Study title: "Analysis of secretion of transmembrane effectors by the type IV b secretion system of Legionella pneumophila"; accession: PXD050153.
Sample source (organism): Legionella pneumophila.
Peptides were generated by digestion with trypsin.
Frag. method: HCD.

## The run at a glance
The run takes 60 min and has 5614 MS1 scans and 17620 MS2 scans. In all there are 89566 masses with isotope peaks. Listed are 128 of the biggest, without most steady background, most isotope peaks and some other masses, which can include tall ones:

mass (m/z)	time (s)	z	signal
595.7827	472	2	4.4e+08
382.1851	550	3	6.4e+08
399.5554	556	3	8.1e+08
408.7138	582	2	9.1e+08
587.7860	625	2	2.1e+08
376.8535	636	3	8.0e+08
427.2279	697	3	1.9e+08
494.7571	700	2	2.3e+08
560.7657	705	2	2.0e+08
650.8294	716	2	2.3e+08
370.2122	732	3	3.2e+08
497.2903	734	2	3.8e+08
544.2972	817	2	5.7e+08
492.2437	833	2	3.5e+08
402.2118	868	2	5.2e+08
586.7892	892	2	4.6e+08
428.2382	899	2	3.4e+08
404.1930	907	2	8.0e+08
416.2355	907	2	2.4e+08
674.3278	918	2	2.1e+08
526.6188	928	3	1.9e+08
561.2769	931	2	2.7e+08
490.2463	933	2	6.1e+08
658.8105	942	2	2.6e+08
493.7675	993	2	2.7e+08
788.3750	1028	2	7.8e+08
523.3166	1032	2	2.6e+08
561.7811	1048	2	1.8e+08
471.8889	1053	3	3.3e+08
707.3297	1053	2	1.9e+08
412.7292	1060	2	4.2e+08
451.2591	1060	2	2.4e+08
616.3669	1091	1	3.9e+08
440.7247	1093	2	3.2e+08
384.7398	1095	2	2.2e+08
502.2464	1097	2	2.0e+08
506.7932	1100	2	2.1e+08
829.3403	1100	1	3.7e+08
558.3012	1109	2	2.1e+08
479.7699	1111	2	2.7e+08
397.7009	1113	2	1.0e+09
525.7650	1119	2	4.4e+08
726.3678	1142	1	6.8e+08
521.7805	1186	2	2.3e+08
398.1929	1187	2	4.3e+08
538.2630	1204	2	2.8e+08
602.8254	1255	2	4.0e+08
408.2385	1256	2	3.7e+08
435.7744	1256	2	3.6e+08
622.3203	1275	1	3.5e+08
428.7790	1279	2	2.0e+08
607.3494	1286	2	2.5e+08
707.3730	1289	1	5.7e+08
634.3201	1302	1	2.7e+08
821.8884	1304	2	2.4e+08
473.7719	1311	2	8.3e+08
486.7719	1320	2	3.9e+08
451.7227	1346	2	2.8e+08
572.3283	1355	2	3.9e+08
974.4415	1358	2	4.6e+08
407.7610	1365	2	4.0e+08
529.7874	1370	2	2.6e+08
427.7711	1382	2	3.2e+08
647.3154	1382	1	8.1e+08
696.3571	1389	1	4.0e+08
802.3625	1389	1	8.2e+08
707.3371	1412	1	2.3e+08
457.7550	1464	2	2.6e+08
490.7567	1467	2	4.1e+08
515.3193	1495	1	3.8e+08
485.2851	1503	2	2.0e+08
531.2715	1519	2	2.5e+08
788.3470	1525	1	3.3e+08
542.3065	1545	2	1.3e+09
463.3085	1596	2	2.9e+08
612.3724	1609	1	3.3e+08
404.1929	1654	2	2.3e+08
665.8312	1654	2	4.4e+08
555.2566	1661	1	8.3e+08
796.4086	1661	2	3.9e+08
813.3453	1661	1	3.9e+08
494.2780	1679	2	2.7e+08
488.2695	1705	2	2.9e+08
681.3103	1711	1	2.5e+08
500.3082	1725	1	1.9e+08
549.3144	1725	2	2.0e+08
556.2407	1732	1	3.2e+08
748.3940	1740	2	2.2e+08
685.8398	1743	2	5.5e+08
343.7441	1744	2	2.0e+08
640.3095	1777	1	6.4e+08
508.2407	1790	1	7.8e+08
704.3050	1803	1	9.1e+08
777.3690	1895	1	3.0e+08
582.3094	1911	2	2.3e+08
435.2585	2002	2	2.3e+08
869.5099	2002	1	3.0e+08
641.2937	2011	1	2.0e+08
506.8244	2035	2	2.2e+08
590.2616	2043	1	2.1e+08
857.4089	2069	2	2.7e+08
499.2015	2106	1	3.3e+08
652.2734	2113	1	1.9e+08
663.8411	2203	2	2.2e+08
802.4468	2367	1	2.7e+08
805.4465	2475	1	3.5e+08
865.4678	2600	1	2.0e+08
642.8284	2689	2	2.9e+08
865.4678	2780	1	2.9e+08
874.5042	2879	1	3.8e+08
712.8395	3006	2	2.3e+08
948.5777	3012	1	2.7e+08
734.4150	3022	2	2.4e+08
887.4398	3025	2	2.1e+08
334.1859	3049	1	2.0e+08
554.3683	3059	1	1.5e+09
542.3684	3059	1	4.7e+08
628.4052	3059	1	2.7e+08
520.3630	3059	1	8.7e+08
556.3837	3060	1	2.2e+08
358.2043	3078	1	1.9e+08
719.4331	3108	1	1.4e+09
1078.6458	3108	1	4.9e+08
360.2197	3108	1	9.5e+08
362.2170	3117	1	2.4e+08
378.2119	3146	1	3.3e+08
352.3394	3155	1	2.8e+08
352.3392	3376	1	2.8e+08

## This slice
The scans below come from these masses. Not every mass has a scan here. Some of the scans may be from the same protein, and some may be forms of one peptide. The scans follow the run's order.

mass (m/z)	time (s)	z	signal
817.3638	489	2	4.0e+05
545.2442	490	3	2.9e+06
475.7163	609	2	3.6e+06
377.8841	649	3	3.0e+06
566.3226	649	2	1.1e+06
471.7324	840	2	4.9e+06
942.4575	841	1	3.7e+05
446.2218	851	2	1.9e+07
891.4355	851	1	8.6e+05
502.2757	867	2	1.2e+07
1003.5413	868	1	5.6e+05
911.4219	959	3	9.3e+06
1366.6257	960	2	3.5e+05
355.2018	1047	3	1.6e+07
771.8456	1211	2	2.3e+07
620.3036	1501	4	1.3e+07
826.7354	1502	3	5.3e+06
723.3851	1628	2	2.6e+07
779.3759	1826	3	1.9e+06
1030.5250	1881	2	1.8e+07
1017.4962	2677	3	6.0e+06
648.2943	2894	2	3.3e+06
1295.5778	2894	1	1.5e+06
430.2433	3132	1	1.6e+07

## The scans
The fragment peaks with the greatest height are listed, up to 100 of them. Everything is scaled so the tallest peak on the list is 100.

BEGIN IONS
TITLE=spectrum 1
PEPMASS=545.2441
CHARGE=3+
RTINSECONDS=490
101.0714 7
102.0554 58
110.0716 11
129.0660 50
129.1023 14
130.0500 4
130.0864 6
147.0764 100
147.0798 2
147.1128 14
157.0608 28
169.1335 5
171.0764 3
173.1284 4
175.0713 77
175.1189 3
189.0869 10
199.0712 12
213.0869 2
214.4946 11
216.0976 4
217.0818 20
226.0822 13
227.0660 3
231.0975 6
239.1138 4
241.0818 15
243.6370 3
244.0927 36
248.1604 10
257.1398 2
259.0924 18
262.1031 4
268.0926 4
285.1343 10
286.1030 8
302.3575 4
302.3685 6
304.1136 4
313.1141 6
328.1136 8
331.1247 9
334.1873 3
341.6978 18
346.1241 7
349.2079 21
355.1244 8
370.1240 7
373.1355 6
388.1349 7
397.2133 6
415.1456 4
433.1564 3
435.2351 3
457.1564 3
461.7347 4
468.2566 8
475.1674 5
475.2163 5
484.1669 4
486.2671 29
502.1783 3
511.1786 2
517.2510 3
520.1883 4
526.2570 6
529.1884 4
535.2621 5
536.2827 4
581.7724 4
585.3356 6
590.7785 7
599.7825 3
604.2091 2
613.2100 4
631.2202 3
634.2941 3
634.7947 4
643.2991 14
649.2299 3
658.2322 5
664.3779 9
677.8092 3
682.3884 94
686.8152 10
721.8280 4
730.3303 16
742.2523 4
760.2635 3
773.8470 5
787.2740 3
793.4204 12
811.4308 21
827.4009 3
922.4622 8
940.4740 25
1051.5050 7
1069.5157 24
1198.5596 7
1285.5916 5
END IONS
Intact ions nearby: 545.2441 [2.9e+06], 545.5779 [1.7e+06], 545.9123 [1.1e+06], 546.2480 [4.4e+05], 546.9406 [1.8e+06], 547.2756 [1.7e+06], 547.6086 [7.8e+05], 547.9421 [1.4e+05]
Top hit: SSSSSEEEEPVHTTK
ID confidence: confident
Source protein: Lpg2884 family Dot/Icm T4SS effector (JBJ86_03875, A0AAN5PF52)
Annotated peaks: y1 = 147.11, y2 = 248.16, y3 = 349.21, y4 = 486.27, y4(2+) = 243.64, y5 = 585.34, y6 = 682.39, y6(2+) = 341.70, y7 = 811.43, y8 = 940.47, y9 = 1069.52, y9(2+) = 535.26, y10 = 1198.56, y10(2+) = 599.78, y11 = 1285.59, y11(2+) = 643.30, y12(2+) = 686.82, y13(2+) = 730.33, y14(2+) = 773.85, b2 = 175.07, b3 = 262.10, y1-H2O = 129.10, y1-NH3 = 130.09, y4-H2O = 468.26, y6-H2O = 664.38, y7-H2O = 793.42, y7-H2O(2+) = 397.21, y8-H2O = 922.46, y8-H2O(2+) = 461.73, y9-H2O = 1051.51, y9-H2O(2+) = 526.26, y10-H2O(2+) = 590.78, y11-H2O(2+) = 634.29, y12-H2O(2+) = 677.81, b2-H2O = 157.06, b3-H2O = 244.09, b4-H2O = 331.12, a2 = 147.08, int SE-CO = 189.09, int SE-H2O = 199.07, int SE = 217.08, int EE-CO = 231.10, int HT = 239.11, int EE-H2O = 241.08, int EE = 259.09, int SSE-H2O = 286.10, int SSE = 304.11, int SEE-H2O = 328.11, int PVH = 334.19, int SEE = 346.12, int EEE-H2O = 370.12, int EEE = 388.13, int SSEE = 433.16, int PVHT = 435.24, int SEEE = 475.17, int PVHTT = 536.28, imm(E) = 102.06, imm(H) = 110.07, y11-H2O(2+) isotope = 634.79

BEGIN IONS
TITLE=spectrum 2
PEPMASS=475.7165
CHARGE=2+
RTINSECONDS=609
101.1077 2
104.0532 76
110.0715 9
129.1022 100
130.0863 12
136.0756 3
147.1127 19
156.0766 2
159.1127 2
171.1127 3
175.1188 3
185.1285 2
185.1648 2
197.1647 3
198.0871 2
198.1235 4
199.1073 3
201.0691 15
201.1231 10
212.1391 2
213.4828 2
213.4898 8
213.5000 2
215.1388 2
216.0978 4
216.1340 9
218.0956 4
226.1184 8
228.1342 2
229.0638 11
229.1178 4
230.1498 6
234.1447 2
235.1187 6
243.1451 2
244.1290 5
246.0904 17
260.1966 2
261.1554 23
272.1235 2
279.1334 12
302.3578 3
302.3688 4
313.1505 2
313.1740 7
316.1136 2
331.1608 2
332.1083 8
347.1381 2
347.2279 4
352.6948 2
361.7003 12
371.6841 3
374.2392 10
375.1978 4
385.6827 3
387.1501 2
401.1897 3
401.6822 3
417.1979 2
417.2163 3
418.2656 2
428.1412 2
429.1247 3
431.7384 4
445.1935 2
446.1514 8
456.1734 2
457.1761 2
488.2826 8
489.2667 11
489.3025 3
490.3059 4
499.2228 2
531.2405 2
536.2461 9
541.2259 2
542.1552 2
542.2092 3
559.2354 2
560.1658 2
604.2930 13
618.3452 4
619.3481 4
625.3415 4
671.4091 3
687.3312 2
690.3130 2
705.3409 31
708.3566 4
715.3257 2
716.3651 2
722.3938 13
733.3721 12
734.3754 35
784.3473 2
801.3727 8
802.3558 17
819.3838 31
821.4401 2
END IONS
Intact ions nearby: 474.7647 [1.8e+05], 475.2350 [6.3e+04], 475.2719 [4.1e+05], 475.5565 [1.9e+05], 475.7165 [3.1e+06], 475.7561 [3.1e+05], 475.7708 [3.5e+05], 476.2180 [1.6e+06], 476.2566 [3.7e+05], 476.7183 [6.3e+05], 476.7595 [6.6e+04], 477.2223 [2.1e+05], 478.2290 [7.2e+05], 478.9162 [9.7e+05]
Top hit: MNTDDINK
ID confidence: confident
Source protein: Uncharacterized protein (JBK99_15460, A0A378K2E0)
Annotated peaks: y1 = 147.11, y2 = 261.16, y3 = 374.24, y4 = 489.27, y5 = 604.29, y6 = 705.34, y7 = 819.38, b2 = 246.09, b3 = 347.14, y1-H2O = 129.10, y1-NH3 = 130.09, y2-H2O = 243.15, y2-NH3 = 244.13, y6-H2O = 687.33, y7-H2O = 801.37, y7-NH3 = 802.36, y7-H2O(2+) = 401.19, y7-NH3(2+) = 401.68, b2-NH3 = 229.06, b5-NH3 = 560.17, a2 = 218.10, int NT-H2O = 198.09, int DI-CO = 201.12, int NT = 216.10, int IN = 228.13, int DI = 229.12, int TDD = 332.11, int TDDI = 445.19, int NTDD = 446.15, imm(K) = 101.11, imm(M) = 104.05

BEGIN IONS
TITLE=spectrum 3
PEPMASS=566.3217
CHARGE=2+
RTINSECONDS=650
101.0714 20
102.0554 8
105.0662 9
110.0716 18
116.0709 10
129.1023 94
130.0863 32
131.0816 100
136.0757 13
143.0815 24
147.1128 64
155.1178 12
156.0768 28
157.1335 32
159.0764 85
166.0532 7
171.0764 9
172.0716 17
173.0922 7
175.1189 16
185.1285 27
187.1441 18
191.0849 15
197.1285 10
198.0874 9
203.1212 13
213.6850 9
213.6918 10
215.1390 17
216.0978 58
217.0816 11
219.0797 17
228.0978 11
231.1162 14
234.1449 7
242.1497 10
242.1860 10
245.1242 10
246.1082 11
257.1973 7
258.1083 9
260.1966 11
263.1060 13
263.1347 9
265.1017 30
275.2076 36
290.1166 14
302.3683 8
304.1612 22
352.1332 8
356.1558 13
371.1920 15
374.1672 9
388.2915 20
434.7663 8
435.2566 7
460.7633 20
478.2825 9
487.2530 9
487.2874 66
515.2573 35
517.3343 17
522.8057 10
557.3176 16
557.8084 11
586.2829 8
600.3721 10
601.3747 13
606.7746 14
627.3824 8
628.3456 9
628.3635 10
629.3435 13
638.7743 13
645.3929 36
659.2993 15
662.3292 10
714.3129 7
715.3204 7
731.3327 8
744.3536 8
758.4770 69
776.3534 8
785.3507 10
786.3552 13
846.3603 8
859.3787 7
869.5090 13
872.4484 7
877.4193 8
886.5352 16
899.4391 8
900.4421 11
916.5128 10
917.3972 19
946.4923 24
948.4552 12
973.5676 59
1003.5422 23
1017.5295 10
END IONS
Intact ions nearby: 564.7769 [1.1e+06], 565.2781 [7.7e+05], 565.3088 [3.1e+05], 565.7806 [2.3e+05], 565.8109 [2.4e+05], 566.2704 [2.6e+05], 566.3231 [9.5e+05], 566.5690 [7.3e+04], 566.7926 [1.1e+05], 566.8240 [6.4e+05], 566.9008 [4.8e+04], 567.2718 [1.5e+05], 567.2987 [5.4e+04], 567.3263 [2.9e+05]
Top hit: SASQLQEIKK
ID confidence: confident
Source protein: Uncharacterized protein (JBK99_15460, A0A378K2E0)
Annotated peaks: y1 = 147.11, y2 = 275.21, y3 = 388.29, y4 = 517.33, y5 = 645.39, y6 = 758.48, y7 = 886.54, y8 = 973.57, y8(2+) = 487.29, y9(2+) = 522.81, b2 = 159.08, b3 = 246.11, b4 = 374.17, b5 = 487.25, b7 = 744.35, y1-H2O = 129.10, y1-NH3 = 130.09, y2-H2O = 257.20, y5-H2O = 627.38, y5-NH3 = 628.36, y7-NH3 = 869.51, y7-H2O(2+) = 434.77, y7-NH3(2+) = 435.26, y8-H2O(2+) = 478.28, b3-H2O = 228.10, b4-H2O = 356.16, a2 = 131.08, prec-H2O(2+) = 557.32, prec-NH3(2+) = 557.81, int SQ-H2O = 198.09, int SQ = 216.10, int QL = 242.15, int IK = 242.19, int QE = 258.11, int LQE = 371.19, imm(Q) = 101.07, imm(E) = 102.06

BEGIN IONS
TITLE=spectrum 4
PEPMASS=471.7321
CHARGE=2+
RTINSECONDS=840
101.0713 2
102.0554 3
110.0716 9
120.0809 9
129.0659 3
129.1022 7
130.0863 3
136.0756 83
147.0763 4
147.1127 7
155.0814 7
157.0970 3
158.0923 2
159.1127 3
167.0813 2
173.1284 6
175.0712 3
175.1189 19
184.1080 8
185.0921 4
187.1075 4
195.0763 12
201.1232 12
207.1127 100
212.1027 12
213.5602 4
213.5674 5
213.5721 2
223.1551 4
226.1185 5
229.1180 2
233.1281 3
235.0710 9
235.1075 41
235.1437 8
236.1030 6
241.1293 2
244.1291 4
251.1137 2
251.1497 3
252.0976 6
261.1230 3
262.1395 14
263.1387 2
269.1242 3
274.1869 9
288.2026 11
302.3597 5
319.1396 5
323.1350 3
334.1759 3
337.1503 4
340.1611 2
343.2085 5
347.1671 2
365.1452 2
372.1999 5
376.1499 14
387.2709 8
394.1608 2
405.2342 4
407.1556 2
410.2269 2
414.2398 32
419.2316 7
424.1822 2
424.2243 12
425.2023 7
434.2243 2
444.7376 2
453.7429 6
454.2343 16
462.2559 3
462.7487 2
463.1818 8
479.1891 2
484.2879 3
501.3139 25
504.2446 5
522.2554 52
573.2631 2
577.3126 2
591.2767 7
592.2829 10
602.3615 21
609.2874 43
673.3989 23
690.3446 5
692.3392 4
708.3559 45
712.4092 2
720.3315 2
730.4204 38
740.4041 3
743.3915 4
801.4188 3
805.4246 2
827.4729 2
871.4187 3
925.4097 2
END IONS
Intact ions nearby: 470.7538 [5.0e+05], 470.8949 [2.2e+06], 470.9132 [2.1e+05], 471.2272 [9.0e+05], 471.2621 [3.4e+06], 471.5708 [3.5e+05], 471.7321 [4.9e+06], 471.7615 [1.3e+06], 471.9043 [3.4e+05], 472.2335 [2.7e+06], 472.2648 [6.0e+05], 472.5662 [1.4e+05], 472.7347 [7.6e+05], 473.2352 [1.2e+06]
Top hit: AYVSPYDK
ID confidence: confident
Source protein: Uncharacterized protein (JBK99_15460, A0A378K2E0)
Annotated peaks: y1 = 147.11, y2 = 262.14, y3 = 425.20, y4 = 522.26, y5 = 609.29, y6 = 708.36, y7 = 871.42, b2 = 235.11, b3 = 334.18, y1-H2O = 129.10, y1-NH3 = 130.09, y2-H2O = 244.13, y4-H2O = 504.24, y5-H2O = 591.28, y6-H2O = 690.34, a2 = 207.11, int SP-CO = 157.10, int VS-CO = 159.11, int SP-H2O = 167.08, int SP = 185.09, int VS = 187.11, int PY-CO = 233.13, int YV-CO = 235.14, int PY = 261.12, int YV = 263.14, int PYD = 376.15, int SPYD = 463.18, imm(Y) = 136.08
Likely co-fragmented peptide: NPGATNVLR, 2+, precursor 471.26. Ions: y1 = 175.12, b2 = 212.10, b3 = 269.12, y2 = 288.20, b4 = 340.16, y3 = 387.27, y4 = 501.31, y5 = 602.36, y6 = 673.40, y7 = 730.42, y8 = 827.47

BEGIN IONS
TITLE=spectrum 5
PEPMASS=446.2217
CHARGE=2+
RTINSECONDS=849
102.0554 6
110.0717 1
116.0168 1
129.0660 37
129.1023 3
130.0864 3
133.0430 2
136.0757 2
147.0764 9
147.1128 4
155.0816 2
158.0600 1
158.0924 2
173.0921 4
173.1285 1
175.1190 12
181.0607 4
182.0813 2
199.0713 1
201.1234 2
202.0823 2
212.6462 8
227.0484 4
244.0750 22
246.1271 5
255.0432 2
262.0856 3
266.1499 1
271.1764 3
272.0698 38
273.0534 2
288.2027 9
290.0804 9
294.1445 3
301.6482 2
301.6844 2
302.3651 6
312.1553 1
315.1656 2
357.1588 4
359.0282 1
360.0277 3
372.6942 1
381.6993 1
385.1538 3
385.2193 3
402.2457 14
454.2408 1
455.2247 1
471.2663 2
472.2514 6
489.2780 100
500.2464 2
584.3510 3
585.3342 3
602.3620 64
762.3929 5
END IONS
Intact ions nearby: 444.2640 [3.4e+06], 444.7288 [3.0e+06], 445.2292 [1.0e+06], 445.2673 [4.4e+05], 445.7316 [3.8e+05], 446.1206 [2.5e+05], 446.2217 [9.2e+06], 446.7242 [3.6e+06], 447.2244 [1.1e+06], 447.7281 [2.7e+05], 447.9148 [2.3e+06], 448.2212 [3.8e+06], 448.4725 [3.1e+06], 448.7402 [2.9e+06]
Top hit: EC[+57.0215]ISNLR
ID confidence: confident
Source protein: Lpg2884 family Dot/Icm T4SS effector (JBJ86_03875, A0AAN5PF52)
Annotated peaks: y1 = 175.12, y2 = 288.20, y3 = 402.25, y4 = 489.28, y5 = 602.36, y5(2+) = 301.68, y6 = 762.39, y6(2+) = 381.70, b2 = 290.08, y1-NH3 = 158.09, y2-NH3 = 271.18, y3-NH3 = 385.22, y4-H2O = 471.27, y4-NH3 = 472.25, y5-H2O = 584.35, y5-NH3 = 585.33, y6-H2O(2+) = 372.69, b2-H2O = 272.07, b3-H2O = 385.15, a1 = 102.06, a2 = 262.09, int IS-CO = 173.13, int IS = 201.12, int SN = 202.08, int ISN = 315.17, imm(C(cam)) = 133.04

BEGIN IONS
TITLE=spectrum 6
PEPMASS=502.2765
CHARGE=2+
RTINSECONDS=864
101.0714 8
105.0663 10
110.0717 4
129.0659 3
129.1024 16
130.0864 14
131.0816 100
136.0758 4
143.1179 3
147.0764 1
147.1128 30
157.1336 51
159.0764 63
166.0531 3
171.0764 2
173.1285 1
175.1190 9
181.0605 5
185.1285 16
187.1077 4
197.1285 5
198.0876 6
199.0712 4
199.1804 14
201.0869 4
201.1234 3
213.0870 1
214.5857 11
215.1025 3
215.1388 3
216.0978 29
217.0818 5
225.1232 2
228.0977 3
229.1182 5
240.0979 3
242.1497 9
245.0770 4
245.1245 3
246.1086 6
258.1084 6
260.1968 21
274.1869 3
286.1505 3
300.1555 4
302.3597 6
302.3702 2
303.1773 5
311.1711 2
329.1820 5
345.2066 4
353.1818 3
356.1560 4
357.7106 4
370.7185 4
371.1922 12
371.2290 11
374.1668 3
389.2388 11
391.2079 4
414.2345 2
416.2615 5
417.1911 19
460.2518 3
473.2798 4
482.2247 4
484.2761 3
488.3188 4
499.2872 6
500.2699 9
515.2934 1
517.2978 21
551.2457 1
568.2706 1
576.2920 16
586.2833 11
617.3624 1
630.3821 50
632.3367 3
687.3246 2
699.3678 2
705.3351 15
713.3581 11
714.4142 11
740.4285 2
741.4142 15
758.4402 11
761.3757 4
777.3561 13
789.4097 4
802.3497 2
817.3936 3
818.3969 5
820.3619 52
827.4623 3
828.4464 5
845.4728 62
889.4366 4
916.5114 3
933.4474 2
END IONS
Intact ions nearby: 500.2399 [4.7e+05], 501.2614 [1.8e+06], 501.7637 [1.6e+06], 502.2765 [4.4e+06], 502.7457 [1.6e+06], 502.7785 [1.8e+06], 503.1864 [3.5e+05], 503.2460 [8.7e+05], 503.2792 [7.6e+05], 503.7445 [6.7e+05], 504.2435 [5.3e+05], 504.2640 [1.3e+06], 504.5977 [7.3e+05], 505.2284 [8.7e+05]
Relative to scan 3, this peptide measures about 128.09 Da lighter. Recurring here: that scan's b2, b3, b4 and y1. Moved by the same mass: scan 3's y3 to 260.20 (y2 here), y4 to 389.24 (y3 here), y5 to 517.30 (y4 here), y6 to 630.38 (y5 here), y7 to 758.44 (y6 here).
Top hit: SASQLQEIK
ID confidence: confident
Source protein: Uncharacterized protein (JBK99_15460, A0A378K2E0)
Annotated peaks: y1 = 147.11, y2 = 260.20, y3 = 389.24, y4 = 517.30, y5 = 630.38, y6 = 758.44, y7 = 845.47, y8 = 916.51, b2 = 159.08, b3 = 246.11, b4 = 374.17, y1-H2O = 129.10, y1-NH3 = 130.09, y3-H2O = 371.23, y4-H2O = 499.29, y4-NH3 = 500.27, y6-H2O = 740.43, y6-NH3 = 741.41, y6-H2O(2+) = 370.72, y7-H2O = 827.46, y7-NH3 = 828.45, y7-H2O(2+) = 414.23, b3-H2O = 228.10, b4-H2O = 356.16, a2 = 131.08, int SQ-H2O = 198.09, int SQ = 216.10, int QE-H2O = 240.10, int QL = 242.15, int QE = 258.11, int SQL-H2O = 311.17, int SQL = 329.18, int LQE-H2O = 353.18, int LQE = 371.19, int LQEI = 484.28, imm(Q) = 101.07

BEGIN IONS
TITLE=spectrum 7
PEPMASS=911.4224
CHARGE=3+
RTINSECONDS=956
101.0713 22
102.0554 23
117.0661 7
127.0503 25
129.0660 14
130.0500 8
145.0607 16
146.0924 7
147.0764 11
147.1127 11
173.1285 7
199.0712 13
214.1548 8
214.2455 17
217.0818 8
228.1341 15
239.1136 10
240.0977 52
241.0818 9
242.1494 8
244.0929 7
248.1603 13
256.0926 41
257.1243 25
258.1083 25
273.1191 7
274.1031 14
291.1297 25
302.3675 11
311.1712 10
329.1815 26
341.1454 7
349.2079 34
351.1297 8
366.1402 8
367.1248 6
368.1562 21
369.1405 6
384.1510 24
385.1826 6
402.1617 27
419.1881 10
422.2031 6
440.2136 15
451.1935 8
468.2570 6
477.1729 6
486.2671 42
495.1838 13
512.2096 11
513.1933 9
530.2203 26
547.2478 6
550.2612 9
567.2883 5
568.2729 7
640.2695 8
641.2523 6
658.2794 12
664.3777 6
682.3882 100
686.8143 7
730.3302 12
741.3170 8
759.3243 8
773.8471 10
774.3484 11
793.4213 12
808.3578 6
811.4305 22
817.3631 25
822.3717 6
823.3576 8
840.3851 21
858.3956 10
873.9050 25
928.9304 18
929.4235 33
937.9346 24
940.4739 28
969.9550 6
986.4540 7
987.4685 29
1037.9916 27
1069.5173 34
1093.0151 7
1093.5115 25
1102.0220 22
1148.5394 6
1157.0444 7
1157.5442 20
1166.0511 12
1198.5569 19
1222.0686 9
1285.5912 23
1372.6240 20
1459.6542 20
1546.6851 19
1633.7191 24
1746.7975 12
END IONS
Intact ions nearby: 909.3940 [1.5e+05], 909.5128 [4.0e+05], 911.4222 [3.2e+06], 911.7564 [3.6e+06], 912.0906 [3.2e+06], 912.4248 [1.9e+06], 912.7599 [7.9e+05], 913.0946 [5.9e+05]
Against scan 1, this peptide measures about 1098.53 Da heavier. The peaks in common include that scan's y7, y8, y9, y10, y11, y12(2+), y13(2+) and y14(2+).
Top hit: GSEQQQTVQLSSSSSEEEEPVHTTK
ID confidence: confident
Source protein: Lpg2884 family Dot/Icm T4SS effector (JBJ86_03875, A0AAN5PF52)
Annotated peaks: y1 = 147.11, y2 = 248.16, y3 = 349.21, y4 = 486.27, y6 = 682.39, y7 = 811.43, y8 = 940.47, y9 = 1069.52, y10 = 1198.56, y11 = 1285.59, y12 = 1372.62, y12(2+) = 686.81, y13 = 1459.65, y13(2+) = 730.33, y14 = 1546.69, y14(2+) = 773.85, y15 = 1633.72, y15(2+) = 817.36, y16 = 1746.80, y16(2+) = 873.91, y17(2+) = 937.93, y18(2+) = 987.47, y19(2+) = 1037.99, y20(2+) = 1102.02, y21(2+) = 1166.05, b2 = 145.06, b3 = 274.10, b4 = 402.16, b5 = 530.22, b6 = 658.28, b7 = 759.32, b8 = 858.40, b9 = 986.45, y4-H2O = 468.26, y6-H2O = 664.38, y7-H2O = 793.42, y15-H2O(2+) = 808.36, y17-H2O(2+) = 928.93, y17-NH3(2+) = 929.42, y20-H2O(2+) = 1093.02, y20-NH3(2+) = 1093.51, y21-H2O(2+) = 1157.04, y21-NH3(2+) = 1157.54, b2-H2O = 127.05, b3-H2O = 256.09, b4-H2O = 384.15, b5-H2O = 512.21, b5-NH3 = 513.19, b6-H2O = 640.27, b6-NH3 = 641.25, b7-H2O = 741.32, b8-H2O = 840.39, a2 = 117.07, int SE-H2O = 199.07, int QL-CO = 214.15, int SE = 217.08, int VQ = 228.13, int HT = 239.11, int EQ-H2O = 240.10, int QL = 242.15, int QQ = 257.12, int EQ = 258.11, int QTV-H2O = 311.17, int QTV = 329.18, int QQQ = 385.18, imm(Q) = 101.07, imm(E) = 102.06, y14(2+) isotope = 774.35

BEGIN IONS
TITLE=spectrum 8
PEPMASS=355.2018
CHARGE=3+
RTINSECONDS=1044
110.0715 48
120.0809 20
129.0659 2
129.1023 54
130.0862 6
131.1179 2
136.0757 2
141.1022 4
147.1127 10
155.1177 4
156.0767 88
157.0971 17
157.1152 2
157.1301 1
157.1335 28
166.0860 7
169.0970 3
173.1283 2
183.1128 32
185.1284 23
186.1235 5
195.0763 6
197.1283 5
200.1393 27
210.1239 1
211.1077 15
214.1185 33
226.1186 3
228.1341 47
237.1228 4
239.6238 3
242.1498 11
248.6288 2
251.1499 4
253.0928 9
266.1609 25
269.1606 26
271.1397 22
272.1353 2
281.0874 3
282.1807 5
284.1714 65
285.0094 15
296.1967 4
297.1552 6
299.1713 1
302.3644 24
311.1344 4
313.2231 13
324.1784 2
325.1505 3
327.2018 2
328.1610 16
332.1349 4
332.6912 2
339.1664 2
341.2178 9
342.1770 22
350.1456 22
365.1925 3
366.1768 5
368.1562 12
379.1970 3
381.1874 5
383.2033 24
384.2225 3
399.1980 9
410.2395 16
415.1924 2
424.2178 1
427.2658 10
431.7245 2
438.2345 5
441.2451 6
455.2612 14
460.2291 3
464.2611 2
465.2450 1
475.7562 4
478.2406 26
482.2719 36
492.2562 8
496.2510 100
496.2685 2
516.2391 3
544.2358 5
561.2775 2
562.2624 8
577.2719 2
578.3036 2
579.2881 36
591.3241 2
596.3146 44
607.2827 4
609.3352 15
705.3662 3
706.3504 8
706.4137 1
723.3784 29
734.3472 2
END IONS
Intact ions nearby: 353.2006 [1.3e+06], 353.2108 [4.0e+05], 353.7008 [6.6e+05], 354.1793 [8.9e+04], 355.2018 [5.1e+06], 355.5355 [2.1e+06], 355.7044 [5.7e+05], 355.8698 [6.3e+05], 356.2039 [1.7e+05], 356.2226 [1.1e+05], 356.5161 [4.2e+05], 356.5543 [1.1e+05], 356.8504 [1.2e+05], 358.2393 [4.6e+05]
Top hit: IAGVNIPDHK
ID confidence: confident
Source protein: Small ribosomal subunit protein uS13 (rpsM, Q5ZYM1)
Annotated peaks: y1 = 147.11, y2 = 284.17, y3 = 399.20, y4 = 496.25, y4(2+) = 248.63, y5 = 609.34, y6 = 723.38, y9(2+) = 475.76, b2 = 185.13, b3 = 242.15, b4 = 341.22, b5 = 455.26, y1-H2O = 129.10, y1-NH3 = 130.09, y2-H2O = 266.16, y3-H2O = 381.19, y4-H2O = 478.24, y4-H2O(2+) = 239.62, y5-H2O = 591.32, y6-H2O = 705.37, y6-NH3 = 706.35, y8-NH3(2+) = 431.72, b5-NH3 = 438.23, a2 = 157.13, a4 = 313.22, a5 = 427.27, int AGV = 228.13, int GVN = 271.14, int VNI = 327.20, int AGVN = 342.18, int PDH = 350.15, int GVNI = 384.22, imm(H) = 110.07

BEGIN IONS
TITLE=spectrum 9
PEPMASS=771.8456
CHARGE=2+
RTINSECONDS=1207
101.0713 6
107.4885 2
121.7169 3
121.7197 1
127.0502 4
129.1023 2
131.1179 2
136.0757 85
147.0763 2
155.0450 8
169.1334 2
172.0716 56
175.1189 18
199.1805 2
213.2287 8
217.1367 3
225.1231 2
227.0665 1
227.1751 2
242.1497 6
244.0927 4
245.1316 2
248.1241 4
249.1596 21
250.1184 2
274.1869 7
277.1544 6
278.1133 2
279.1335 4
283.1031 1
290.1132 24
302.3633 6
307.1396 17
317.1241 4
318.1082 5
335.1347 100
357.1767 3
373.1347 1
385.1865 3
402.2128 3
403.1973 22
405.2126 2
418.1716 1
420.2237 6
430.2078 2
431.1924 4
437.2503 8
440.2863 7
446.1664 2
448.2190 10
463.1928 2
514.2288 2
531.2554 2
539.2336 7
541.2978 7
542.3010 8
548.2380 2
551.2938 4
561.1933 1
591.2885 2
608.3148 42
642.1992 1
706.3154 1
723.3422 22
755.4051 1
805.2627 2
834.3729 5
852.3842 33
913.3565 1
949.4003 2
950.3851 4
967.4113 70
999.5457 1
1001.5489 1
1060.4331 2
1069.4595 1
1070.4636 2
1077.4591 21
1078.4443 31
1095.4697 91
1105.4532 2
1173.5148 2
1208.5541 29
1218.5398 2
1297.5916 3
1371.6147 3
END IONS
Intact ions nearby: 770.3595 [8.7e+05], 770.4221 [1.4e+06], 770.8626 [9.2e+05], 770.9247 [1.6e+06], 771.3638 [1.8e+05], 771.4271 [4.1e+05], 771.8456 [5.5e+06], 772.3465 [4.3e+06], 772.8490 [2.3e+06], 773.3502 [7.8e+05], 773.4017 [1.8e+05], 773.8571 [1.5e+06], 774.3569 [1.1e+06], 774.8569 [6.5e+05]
Top hit: GNYIQDEDGNYVR
ID confidence: confident
Source protein: Lpg2884 family Dot/Icm T4SS effector (JBJ86_03875, A0AAN5PF52)
Annotated peaks: y1 = 175.12, y2 = 274.19, y3 = 437.25, y4 = 551.29, y5 = 608.31, y6 = 723.34, y7 = 852.38, y8 = 967.41, y9 = 1095.47, y9(2+) = 548.24, y10 = 1208.55, y11 = 1371.61, b2 = 172.07, b3 = 335.13, b4 = 448.22, y3-NH3 = 420.22, y5-NH3 = 591.29, y6-NH3 = 706.32, y7-H2O = 834.37, y8-H2O = 949.40, y8-NH3 = 950.39, y9-H2O = 1077.46, y9-NH3 = 1078.44, y9-H2O(2+) = 539.23, b2-NH3 = 155.05, b3-H2O = 317.12, b3-NH3 = 318.11, b4-H2O = 430.21, b4-NH3 = 431.19, a3 = 307.14, int IQ = 242.15, int QD = 244.09, int YI-CO = 249.16, int NY-CO = 250.12, int YI = 277.15, int NY = 278.11, int IQD = 357.18, int QDE = 373.13, int YIQ = 405.21, imm(Q) = 101.07, imm(Y) = 136.08

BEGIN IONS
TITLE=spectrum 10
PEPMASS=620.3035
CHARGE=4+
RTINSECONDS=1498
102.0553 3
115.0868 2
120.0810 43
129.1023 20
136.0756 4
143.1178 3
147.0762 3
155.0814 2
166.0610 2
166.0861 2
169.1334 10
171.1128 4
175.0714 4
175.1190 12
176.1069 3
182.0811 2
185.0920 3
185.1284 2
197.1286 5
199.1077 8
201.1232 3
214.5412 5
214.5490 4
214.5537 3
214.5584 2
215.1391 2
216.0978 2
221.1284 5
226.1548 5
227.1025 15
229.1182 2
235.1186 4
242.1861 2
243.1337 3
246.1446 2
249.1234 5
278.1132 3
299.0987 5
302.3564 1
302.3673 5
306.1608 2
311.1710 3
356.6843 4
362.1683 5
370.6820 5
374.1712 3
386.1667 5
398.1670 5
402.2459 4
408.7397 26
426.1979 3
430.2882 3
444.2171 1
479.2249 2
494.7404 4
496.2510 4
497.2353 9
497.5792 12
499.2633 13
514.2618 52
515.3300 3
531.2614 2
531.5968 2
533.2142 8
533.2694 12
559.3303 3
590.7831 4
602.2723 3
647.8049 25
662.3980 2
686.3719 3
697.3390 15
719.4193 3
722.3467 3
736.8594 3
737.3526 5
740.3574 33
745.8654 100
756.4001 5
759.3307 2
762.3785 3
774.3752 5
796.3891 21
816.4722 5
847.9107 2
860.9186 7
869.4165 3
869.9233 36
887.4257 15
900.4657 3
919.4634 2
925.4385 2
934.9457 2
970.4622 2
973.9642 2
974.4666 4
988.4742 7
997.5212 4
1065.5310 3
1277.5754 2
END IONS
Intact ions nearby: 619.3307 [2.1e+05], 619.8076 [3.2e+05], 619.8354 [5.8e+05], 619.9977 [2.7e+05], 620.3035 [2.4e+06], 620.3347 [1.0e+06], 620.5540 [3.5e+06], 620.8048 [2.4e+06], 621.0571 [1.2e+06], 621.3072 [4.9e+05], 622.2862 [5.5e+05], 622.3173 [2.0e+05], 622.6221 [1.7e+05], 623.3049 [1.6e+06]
Top hit: KPSSNPEFTPVNDETFEEVRR
ID confidence: confident
Source protein: Lpg2884 family Dot/Icm T4SS effector (JBJ86_03875, A0AAN5PF52)
Annotated peaks: y1 = 175.12, y3 = 430.29, y4 = 559.33, y8 = 1065.53, y8(2+) = 533.27, y9(2+) = 590.78, y10(2+) = 647.80, y11(2+) = 697.34, y12(2+) = 745.87, y12(3+) = 497.58, y13(2+) = 796.39, y13(3+) = 531.26, y14(2+) = 869.92, b2 = 226.15, b5 = 514.26, b6(2+) = 306.16, b7 = 740.36, b7(2+) = 370.68, b8 = 887.43, b8(2+) = 444.22, b9 = 988.47, b9(2+) = 494.74, y7-NH3 = 919.46, y10-NH3 = 1277.58, y12-H2O(2+) = 736.86, y12-NH3(2+) = 737.35, y14-H2O(2+) = 860.92, y15-H2O(2+) = 925.44, y16-H2O(2+) = 973.96, y16-NH3(2+) = 974.47, b5-H2O = 496.25, b5-NH3 = 497.24, b5-NH3(2+) = 249.12, b7-H2O = 722.35, b7-NH3(2+) = 362.17, b8-H2O = 869.42, b9-H2O = 970.46, int SS-CO = 147.08, int PV-CO = 169.13, int TP-CO = 171.11, int SS = 175.07, int PS = 185.09, int PV = 197.13, int TP = 199.11, int EV-CO = 201.12, int PE = 227.10, int EV = 229.12, int PVN = 311.17, int PEF = 374.17, int PSSN = 386.17, int PVND = 426.20, imm(E) = 102.06, imm(F) = 120.08, y13(3+) isotope = 531.60

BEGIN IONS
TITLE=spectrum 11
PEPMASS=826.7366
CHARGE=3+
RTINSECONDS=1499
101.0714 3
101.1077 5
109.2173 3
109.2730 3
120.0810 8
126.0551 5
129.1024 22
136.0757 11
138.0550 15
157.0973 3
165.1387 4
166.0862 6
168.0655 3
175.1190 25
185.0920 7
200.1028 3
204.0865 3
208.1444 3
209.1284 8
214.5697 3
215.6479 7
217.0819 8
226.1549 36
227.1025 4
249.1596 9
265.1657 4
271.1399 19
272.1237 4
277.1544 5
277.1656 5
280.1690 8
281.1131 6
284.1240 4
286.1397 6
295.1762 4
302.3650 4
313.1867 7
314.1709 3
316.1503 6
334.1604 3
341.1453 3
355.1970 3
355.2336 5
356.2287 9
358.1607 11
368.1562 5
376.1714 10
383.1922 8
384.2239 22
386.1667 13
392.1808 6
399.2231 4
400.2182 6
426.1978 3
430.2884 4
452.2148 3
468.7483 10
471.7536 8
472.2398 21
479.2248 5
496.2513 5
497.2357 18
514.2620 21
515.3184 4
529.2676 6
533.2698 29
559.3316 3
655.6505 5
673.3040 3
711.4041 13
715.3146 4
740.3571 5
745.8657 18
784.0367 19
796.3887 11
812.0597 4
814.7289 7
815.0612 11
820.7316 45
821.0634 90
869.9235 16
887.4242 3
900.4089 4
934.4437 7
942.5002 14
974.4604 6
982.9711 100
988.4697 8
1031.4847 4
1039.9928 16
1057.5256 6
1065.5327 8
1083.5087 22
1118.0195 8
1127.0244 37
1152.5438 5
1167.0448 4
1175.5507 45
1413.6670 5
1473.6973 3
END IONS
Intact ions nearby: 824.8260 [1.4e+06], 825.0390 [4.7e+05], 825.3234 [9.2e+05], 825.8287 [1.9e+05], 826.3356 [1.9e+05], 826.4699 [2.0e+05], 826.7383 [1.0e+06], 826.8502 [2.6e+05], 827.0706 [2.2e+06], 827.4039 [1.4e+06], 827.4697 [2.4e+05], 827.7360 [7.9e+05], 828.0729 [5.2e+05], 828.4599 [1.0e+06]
Same neutral mass as scan 10, in a different charge state and at about the same time. The peaks in common include scan 10's y1, y3, y4, y8, y8(2+), y12(2+), y13(2+) and y14(2+).
Top hit: KPSSNPEFTPVNDETFEEVRR
ID confidence: confident
Source protein: Lpg2884 family Dot/Icm T4SS effector (JBJ86_03875, A0AAN5PF52)
Annotated peaks: y1 = 175.12, y3 = 430.29, y3(2+) = 215.65, y4 = 559.33, y4(2+) = 280.17, y7(2+) = 468.75, y8 = 1065.53, y8(2+) = 533.27, y12(2+) = 745.87, y13(2+) = 796.39, y14(2+) = 869.92, y15(2+) = 934.44, y16(2+) = 982.97, y17(2+) = 1039.99, y18(2+) = 1083.51, y19(2+) = 1127.02, y20(2+) = 1175.55, y20(3+) = 784.04, b2 = 226.15, b3 = 313.19, b3(2+) = 157.10, b4 = 400.22, b5 = 514.26, b7 = 740.36, b8 = 887.42, b9 = 988.47, b13 = 1413.67, b20(2+) = 1152.54, y12-NH3 = 1473.70, y16-NH3(2+) = 974.46, y17-NH3(2+) = 1031.48, y19-H2O(2+) = 1118.02, y20-NH3(2+) = 1167.04, b2-H2O = 208.14, b2-NH3 = 209.13, b3-H2O = 295.18, b4-NH3 = 383.19, b5-H2O = 496.25, b5-NH3 = 497.24, a1 = 101.11, prec-H2O(3+) = 820.73, prec-NH3(3+) = 821.06, int PS = 185.09, int PE = 227.10, int PSS = 272.12, int NPE = 341.15, int EEV = 358.16, int PSSN = 386.17, int PVND = 426.20, imm(F) = 120.08

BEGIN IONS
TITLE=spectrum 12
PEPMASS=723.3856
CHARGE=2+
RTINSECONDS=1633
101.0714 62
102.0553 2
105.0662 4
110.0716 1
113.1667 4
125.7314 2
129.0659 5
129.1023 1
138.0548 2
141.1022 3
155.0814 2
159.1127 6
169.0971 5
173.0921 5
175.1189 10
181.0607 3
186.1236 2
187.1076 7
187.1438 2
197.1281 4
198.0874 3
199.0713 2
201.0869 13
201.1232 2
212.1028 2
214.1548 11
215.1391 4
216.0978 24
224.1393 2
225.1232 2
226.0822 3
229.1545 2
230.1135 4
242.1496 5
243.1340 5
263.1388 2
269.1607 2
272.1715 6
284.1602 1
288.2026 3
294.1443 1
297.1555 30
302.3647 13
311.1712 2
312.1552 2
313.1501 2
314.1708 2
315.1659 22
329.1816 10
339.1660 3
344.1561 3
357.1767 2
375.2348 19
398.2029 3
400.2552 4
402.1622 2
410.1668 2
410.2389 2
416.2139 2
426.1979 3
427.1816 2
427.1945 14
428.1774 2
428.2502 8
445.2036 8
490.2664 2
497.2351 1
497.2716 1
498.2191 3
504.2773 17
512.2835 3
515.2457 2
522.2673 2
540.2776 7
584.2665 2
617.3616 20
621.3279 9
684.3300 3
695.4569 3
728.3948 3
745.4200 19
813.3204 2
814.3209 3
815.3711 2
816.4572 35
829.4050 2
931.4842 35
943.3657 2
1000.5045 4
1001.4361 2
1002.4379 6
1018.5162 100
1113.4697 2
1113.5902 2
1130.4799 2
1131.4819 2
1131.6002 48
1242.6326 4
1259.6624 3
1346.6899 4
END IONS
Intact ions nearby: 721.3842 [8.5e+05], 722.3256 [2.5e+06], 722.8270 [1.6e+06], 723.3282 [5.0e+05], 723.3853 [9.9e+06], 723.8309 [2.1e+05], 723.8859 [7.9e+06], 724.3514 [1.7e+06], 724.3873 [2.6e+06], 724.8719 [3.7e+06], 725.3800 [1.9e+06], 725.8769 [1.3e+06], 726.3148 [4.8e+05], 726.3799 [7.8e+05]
Top hit: VSQLSDAQLESLR
ID confidence: confident
Source protein: Small ribosomal subunit protein uS13 (rpsM, Q5ZYM1)
Annotated peaks: y1 = 175.12, y2 = 288.20, y3 = 375.23, y4 = 504.28, y5 = 617.36, y6 = 745.42, y7 = 816.46, y8 = 931.48, y9 = 1018.52, y10 = 1131.60, y11 = 1259.66, y12 = 1346.69, b2 = 187.11, b3 = 315.17, b4 = 428.25, b8 = 829.41, y6-NH3 = 728.39, y9-H2O = 1000.50, y10-H2O = 1113.59, y11-NH3 = 1242.63, y11-H2O(2+) = 621.33, b2-H2O = 169.10, b3-H2O = 297.16, b4-H2O = 410.24, b5-H2O = 497.27, a2 = 159.11, a4 = 400.26, int SQ-H2O = 198.09, int LS = 201.12, int QL-CO = 214.15, int LE-CO = 215.14, int SQ = 216.10, int LE-H2O = 225.12, int QL = 242.15, int LE = 243.13, int SQL-H2O = 311.17, int SQL = 329.18, int SDAQ = 402.16, int SQLS = 416.21, imm(Q) = 101.07, imm(E) = 102.06

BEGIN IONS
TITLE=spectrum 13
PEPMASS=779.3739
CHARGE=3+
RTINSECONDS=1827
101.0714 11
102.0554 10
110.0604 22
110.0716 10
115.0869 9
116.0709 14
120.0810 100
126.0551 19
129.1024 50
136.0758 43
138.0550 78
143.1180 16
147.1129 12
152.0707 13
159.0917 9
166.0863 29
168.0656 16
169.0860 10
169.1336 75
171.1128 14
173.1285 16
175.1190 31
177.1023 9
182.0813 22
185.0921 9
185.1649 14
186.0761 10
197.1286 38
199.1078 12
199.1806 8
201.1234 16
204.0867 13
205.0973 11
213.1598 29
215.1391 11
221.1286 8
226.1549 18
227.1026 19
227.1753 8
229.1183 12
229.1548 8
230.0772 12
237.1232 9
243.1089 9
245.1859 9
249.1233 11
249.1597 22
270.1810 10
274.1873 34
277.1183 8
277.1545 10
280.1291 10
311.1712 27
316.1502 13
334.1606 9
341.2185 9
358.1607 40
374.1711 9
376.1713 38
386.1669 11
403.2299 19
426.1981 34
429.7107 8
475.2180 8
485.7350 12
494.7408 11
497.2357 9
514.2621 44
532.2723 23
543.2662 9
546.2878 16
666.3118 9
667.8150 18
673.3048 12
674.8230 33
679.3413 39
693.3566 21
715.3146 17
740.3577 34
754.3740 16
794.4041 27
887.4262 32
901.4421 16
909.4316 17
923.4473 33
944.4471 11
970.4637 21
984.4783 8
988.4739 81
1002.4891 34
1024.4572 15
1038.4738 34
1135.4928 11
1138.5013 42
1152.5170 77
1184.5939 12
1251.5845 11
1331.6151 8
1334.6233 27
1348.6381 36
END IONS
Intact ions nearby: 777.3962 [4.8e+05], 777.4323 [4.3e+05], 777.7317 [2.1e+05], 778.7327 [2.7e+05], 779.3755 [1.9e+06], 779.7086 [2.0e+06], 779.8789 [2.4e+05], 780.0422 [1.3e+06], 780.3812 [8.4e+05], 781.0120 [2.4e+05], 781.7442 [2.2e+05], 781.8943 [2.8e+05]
Against scan 10, this peptide measures about 142.09 Da lighter. Shared peaks include that scan's b2, b5, b7, b8, b9, b9(2+) and y1. Moved by the same mass, divided by the ion's charge: scan 10's y8 to 923.45 (y7 here), y12(2+) to 674.82 (y11(2+) here).
Top hit: KPSSNPEFTPVNDETFE[+14.0157]EVR
ID confidence: leaning
Source protein: Lpg2884 family Dot/Icm T4SS effector (JBJ86_03875, A0AAN5PF52), if the peptide is right
Annotated peaks: y1 = 175.12, y2 = 274.19, y3 = 403.23, y4 = 546.29, y5 = 693.36, y6 = 794.40, y7 = 923.45, y8 = 1038.47, y9 = 1152.52, y10 = 1251.58, y11 = 1348.64, y11(2+) = 674.82, b2 = 226.15, b5 = 514.26, b7 = 740.36, b8 = 887.43, b9 = 988.47, b9(2+) = 494.74, b10(2+) = 543.27, b11 = 1184.59, y9-NH3 = 1135.49, y11-NH3 = 1331.62, y11-NH3(2+) = 666.31, b5-NH3 = 497.24, b5-NH3(2+) = 249.12, b9-H2O = 970.46, b9-H2O(2+) = 485.74, int PVN = 311.17, int PEF = 374.17, int PSSN = 386.17, int PVND = 426.20, int PEFT = 475.22, imm(E) = 102.06, imm(F) = 120.08

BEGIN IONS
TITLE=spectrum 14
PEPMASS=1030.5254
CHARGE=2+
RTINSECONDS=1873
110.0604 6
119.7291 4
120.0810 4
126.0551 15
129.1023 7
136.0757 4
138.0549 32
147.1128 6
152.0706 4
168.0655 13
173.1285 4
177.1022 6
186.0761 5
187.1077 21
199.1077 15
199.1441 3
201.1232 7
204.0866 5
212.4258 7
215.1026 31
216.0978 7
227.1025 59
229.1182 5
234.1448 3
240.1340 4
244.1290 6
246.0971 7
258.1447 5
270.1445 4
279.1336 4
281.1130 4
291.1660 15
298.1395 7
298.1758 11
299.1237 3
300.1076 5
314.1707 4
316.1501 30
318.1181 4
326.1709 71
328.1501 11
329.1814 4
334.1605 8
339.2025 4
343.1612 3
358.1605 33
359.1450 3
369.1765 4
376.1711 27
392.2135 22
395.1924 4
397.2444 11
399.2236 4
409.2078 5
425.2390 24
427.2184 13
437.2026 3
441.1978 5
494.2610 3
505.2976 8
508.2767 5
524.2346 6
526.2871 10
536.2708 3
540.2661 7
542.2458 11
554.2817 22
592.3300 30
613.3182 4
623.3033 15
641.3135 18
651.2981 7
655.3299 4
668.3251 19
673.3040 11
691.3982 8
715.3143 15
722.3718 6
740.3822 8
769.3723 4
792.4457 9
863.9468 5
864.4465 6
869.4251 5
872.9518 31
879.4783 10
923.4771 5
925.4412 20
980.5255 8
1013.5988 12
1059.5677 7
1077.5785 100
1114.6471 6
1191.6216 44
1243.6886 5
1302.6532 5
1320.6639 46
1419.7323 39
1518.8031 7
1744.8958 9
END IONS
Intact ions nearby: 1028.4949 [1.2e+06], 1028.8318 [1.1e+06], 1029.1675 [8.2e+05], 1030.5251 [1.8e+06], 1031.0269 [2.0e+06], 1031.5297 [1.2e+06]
Top hit: DVTPEVVENPTSTVSLTGSK
ID confidence: confident
Source protein: Lpg2884 family Dot/Icm T4SS effector (JBJ86_03875, A0AAN5PF52)
Annotated peaks: y1 = 147.11, y2 = 234.14, y3 = 291.17, y4 = 392.21, y5 = 505.30, y6 = 592.33, y7 = 691.40, y8 = 792.45, y9 = 879.48, y10 = 980.53, y11 = 1077.58, y12 = 1191.62, y13 = 1320.66, y14 = 1419.73, y15 = 1518.80, y17 = 1744.90, y17(2+) = 872.95, y18(2+) = 923.48, b2 = 215.10, b3 = 316.15, b5 = 542.25, b6 = 641.31, b7 = 740.38, b8 = 869.43, y1-H2O = 129.10, y11-H2O = 1059.57, y13-H2O = 1302.65, y17-H2O(2+) = 863.95, y17-NH3(2+) = 864.45, b3-H2O = 298.14, b4-H2O = 395.19, b5-H2O = 524.23, b6-H2O = 623.30, b7-H2O = 722.37, a2 = 187.11, a6 = 613.32, int VT-CO = 173.13, int TP = 199.11, int VV = 199.14, int VT = 201.12, int PE = 227.10, int EV = 229.12, int VTP = 298.18, int PEV = 326.17, int TPE = 328.15, int VEN = 343.16, int PEVV = 425.24, int VTPE = 427.22, int PEVVE = 554.28, int PEVVEN = 668.33

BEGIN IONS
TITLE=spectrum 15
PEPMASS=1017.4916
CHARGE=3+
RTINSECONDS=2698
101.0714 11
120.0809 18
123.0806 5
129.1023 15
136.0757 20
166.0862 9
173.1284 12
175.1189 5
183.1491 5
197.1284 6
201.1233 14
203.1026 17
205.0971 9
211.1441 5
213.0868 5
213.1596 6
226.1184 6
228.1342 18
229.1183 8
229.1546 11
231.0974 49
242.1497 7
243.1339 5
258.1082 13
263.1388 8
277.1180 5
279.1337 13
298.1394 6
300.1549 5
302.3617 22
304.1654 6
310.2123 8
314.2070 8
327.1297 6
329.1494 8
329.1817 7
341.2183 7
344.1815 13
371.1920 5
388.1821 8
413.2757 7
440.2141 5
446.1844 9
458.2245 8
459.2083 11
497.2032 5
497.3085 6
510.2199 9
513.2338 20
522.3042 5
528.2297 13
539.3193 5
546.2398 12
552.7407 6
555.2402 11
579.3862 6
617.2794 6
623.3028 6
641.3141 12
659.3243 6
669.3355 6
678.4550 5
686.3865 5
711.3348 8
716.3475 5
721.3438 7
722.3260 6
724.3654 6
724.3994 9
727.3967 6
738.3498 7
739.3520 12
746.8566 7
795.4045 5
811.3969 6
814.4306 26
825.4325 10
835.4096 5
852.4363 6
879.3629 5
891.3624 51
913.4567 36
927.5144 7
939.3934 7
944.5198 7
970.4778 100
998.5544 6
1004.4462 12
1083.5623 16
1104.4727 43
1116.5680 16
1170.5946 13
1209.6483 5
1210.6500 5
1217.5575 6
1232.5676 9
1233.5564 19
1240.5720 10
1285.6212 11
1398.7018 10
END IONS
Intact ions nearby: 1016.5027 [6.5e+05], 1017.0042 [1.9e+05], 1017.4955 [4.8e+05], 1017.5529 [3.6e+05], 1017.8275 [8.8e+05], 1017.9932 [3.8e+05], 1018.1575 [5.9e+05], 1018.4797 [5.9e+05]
Top hit: SLQELSEM[+15.9949]DINATSFAEHSPLPDFVTR
ID confidence: leaning
Annotated peaks: y1 = 175.12, y4 = 522.30, y8 = 944.52, y22(2+) = 1240.57, b2 = 201.12, b3 = 329.18, b4 = 458.22, b4-H2O = 440.21, b6-NH3 = 641.31, a2 = 173.13, imm(Q) = 101.07, imm(F) = 120.08

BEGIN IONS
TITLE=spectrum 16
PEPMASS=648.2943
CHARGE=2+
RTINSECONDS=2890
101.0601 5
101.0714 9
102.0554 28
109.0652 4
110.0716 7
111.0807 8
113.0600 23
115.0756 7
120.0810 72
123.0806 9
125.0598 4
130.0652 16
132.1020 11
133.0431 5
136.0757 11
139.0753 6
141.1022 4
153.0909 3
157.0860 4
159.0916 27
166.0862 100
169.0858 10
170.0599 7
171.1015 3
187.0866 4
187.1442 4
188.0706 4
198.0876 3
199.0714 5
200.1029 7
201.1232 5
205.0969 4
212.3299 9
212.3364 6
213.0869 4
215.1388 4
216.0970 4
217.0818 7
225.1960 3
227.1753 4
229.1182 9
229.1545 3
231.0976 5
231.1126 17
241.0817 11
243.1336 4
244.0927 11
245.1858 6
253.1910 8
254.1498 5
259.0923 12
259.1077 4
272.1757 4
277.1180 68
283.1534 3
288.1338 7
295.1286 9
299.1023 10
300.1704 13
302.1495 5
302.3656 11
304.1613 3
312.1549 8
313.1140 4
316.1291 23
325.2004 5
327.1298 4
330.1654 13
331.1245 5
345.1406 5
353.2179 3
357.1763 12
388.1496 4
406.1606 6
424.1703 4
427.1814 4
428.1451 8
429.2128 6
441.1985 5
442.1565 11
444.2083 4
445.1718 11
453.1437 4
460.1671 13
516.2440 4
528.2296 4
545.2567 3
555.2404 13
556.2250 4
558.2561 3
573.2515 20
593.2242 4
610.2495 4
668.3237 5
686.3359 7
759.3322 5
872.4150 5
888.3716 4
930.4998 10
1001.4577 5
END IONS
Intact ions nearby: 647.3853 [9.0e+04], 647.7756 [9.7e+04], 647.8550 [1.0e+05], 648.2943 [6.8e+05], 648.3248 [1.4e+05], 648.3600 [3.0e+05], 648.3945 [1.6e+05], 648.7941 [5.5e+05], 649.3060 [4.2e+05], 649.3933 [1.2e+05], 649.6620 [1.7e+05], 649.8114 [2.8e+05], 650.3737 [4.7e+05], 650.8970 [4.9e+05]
Top hit: IDQSEIWEEF
ID confidence: confident
Source protein: Uncharacterized protein (JBK99_15460, A0A378K2E0)
Annotated peaks: y1 = 166.09, y2 = 295.13, y3 = 424.17, y4 = 610.25, b2 = 229.12, b3 = 357.18, b4 = 444.21, b5 = 573.25, b6 = 686.34, b7 = 872.42, b8 = 1001.46, y2-H2O = 277.12, y3-H2O = 406.16, b4-NH3 = 427.18, b5-H2O = 555.24, b5-NH3 = 556.23, b6-H2O = 668.32, a2 = 201.12, a5 = 545.26, int QS-H2O = 198.09, int SE-H2O = 199.07, int EI-CO = 215.14, int QS = 216.10, int SE = 217.08, int EE-CO = 231.10, int EE-H2O = 241.08, int EI = 243.13, int DQ = 244.09, int EE = 259.09, int IW-CO = 272.18, int WE-CO = 288.13, int IW = 300.17, int SEI-H2O = 312.15, int DQS-H2O = 313.11, int WE = 316.13, int QSE-H2O = 327.13, int SEI = 330.17, int DQS = 331.12, int QSE = 345.14, int EIW = 429.21, int WEE = 445.17, int DQSE = 460.17, int SEIW = 516.24, int EIWE = 558.26, imm(Q) = 101.07, imm(E) = 102.06, imm(F) = 120.08, imm(W) = 159.09

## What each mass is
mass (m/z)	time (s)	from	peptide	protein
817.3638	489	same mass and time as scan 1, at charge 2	SSSSSEEEEPVHTTK	Lpg2884 family Dot/Icm T4SS effector (A0AAN5PF52)
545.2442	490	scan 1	SSSSSEEEEPVHTTK	Lpg2884 family Dot/Icm T4SS effector (A0AAN5PF52)
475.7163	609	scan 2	MNTDDINK	Uncharacterized protein (A0A378K2E0)
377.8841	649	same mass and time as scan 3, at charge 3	SASQLQEIKK	Uncharacterized protein (A0A378K2E0)
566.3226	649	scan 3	SASQLQEIKK	Uncharacterized protein (A0A378K2E0)
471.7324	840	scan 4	AYVSPYDK	Uncharacterized protein (A0A378K2E0)
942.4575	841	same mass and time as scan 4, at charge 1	AYVSPYDK	Uncharacterized protein (A0A378K2E0)
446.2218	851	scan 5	EC[+57.0215]ISNLR	Lpg2884 family Dot/Icm T4SS effector (A0AAN5PF52)
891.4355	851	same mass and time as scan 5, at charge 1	EC[+57.0215]ISNLR	Lpg2884 family Dot/Icm T4SS effector (A0AAN5PF52)
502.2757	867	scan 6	SASQLQEIK	Uncharacterized protein (A0A378K2E0)
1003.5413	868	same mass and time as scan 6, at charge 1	SASQLQEIK	Uncharacterized protein (A0A378K2E0)
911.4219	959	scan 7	GSEQQQTVQLSSSSSEEEEPVHTTK	Lpg2884 family Dot/Icm T4SS effector (A0AAN5PF52)
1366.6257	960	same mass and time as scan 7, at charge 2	GSEQQQTVQLSSSSSEEEEPVHTTK	Lpg2884 family Dot/Icm T4SS effector (A0AAN5PF52)
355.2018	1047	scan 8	IAGVNIPDHK	rpsM
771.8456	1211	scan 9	GNYIQDEDGNYVR	Lpg2884 family Dot/Icm T4SS effector (A0AAN5PF52)
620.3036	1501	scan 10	KPSSNPEFTPVNDETFEEVRR	Lpg2884 family Dot/Icm T4SS effector (A0AAN5PF52)
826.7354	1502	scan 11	KPSSNPEFTPVNDETFEEVRR	Lpg2884 family Dot/Icm T4SS effector (A0AAN5PF52)
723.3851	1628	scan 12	VSQLSDAQLESLR	rpsM
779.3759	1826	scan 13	KPSSNPEFTPVNDETFE[+14.0157]EVR (uncertain)	Lpg2884 family Dot/Icm T4SS effector (A0AAN5PF52), if the peptide is right
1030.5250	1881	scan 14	DVTPEVVENPTSTVSLTGSK	Lpg2884 family Dot/Icm T4SS effector (A0AAN5PF52)
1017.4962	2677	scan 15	SLQELSEM[+15.9949]DINATSFAEHSPLPDFVTR (uncertain)	-
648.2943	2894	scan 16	IDQSEIWEEF	Uncharacterized protein (A0A378K2E0)
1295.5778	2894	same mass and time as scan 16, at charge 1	IDQSEIWEEF	Uncharacterized protein (A0A378K2E0)
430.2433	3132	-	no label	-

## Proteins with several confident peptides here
- Scans 1, 5, 7, 9, 10, 11 and 14: 6 peptides of Lpg2884 family Dot/Icm T4SS effector (JBJ86_03875, A0AAN5PF52). These scans cover residues 35-47, 157-163, 166-186, 195-219 and 226-245 of its 245 residues. Scan 13 may belong here too.
- Scans 2, 3, 4, 6 and 16: 5 peptides of Uncharacterized protein (JBK99_15460, A0A378K2E0). These scans cover residues 1-16, 28-37 and 52-61 of its 61 residues.
- Scans 8 and 12: 2 peptides of Small ribosomal subunit protein uS13 (rpsM, Q5ZYM1). These scans cover residues 4-13 and 45-57 of its 118 residues.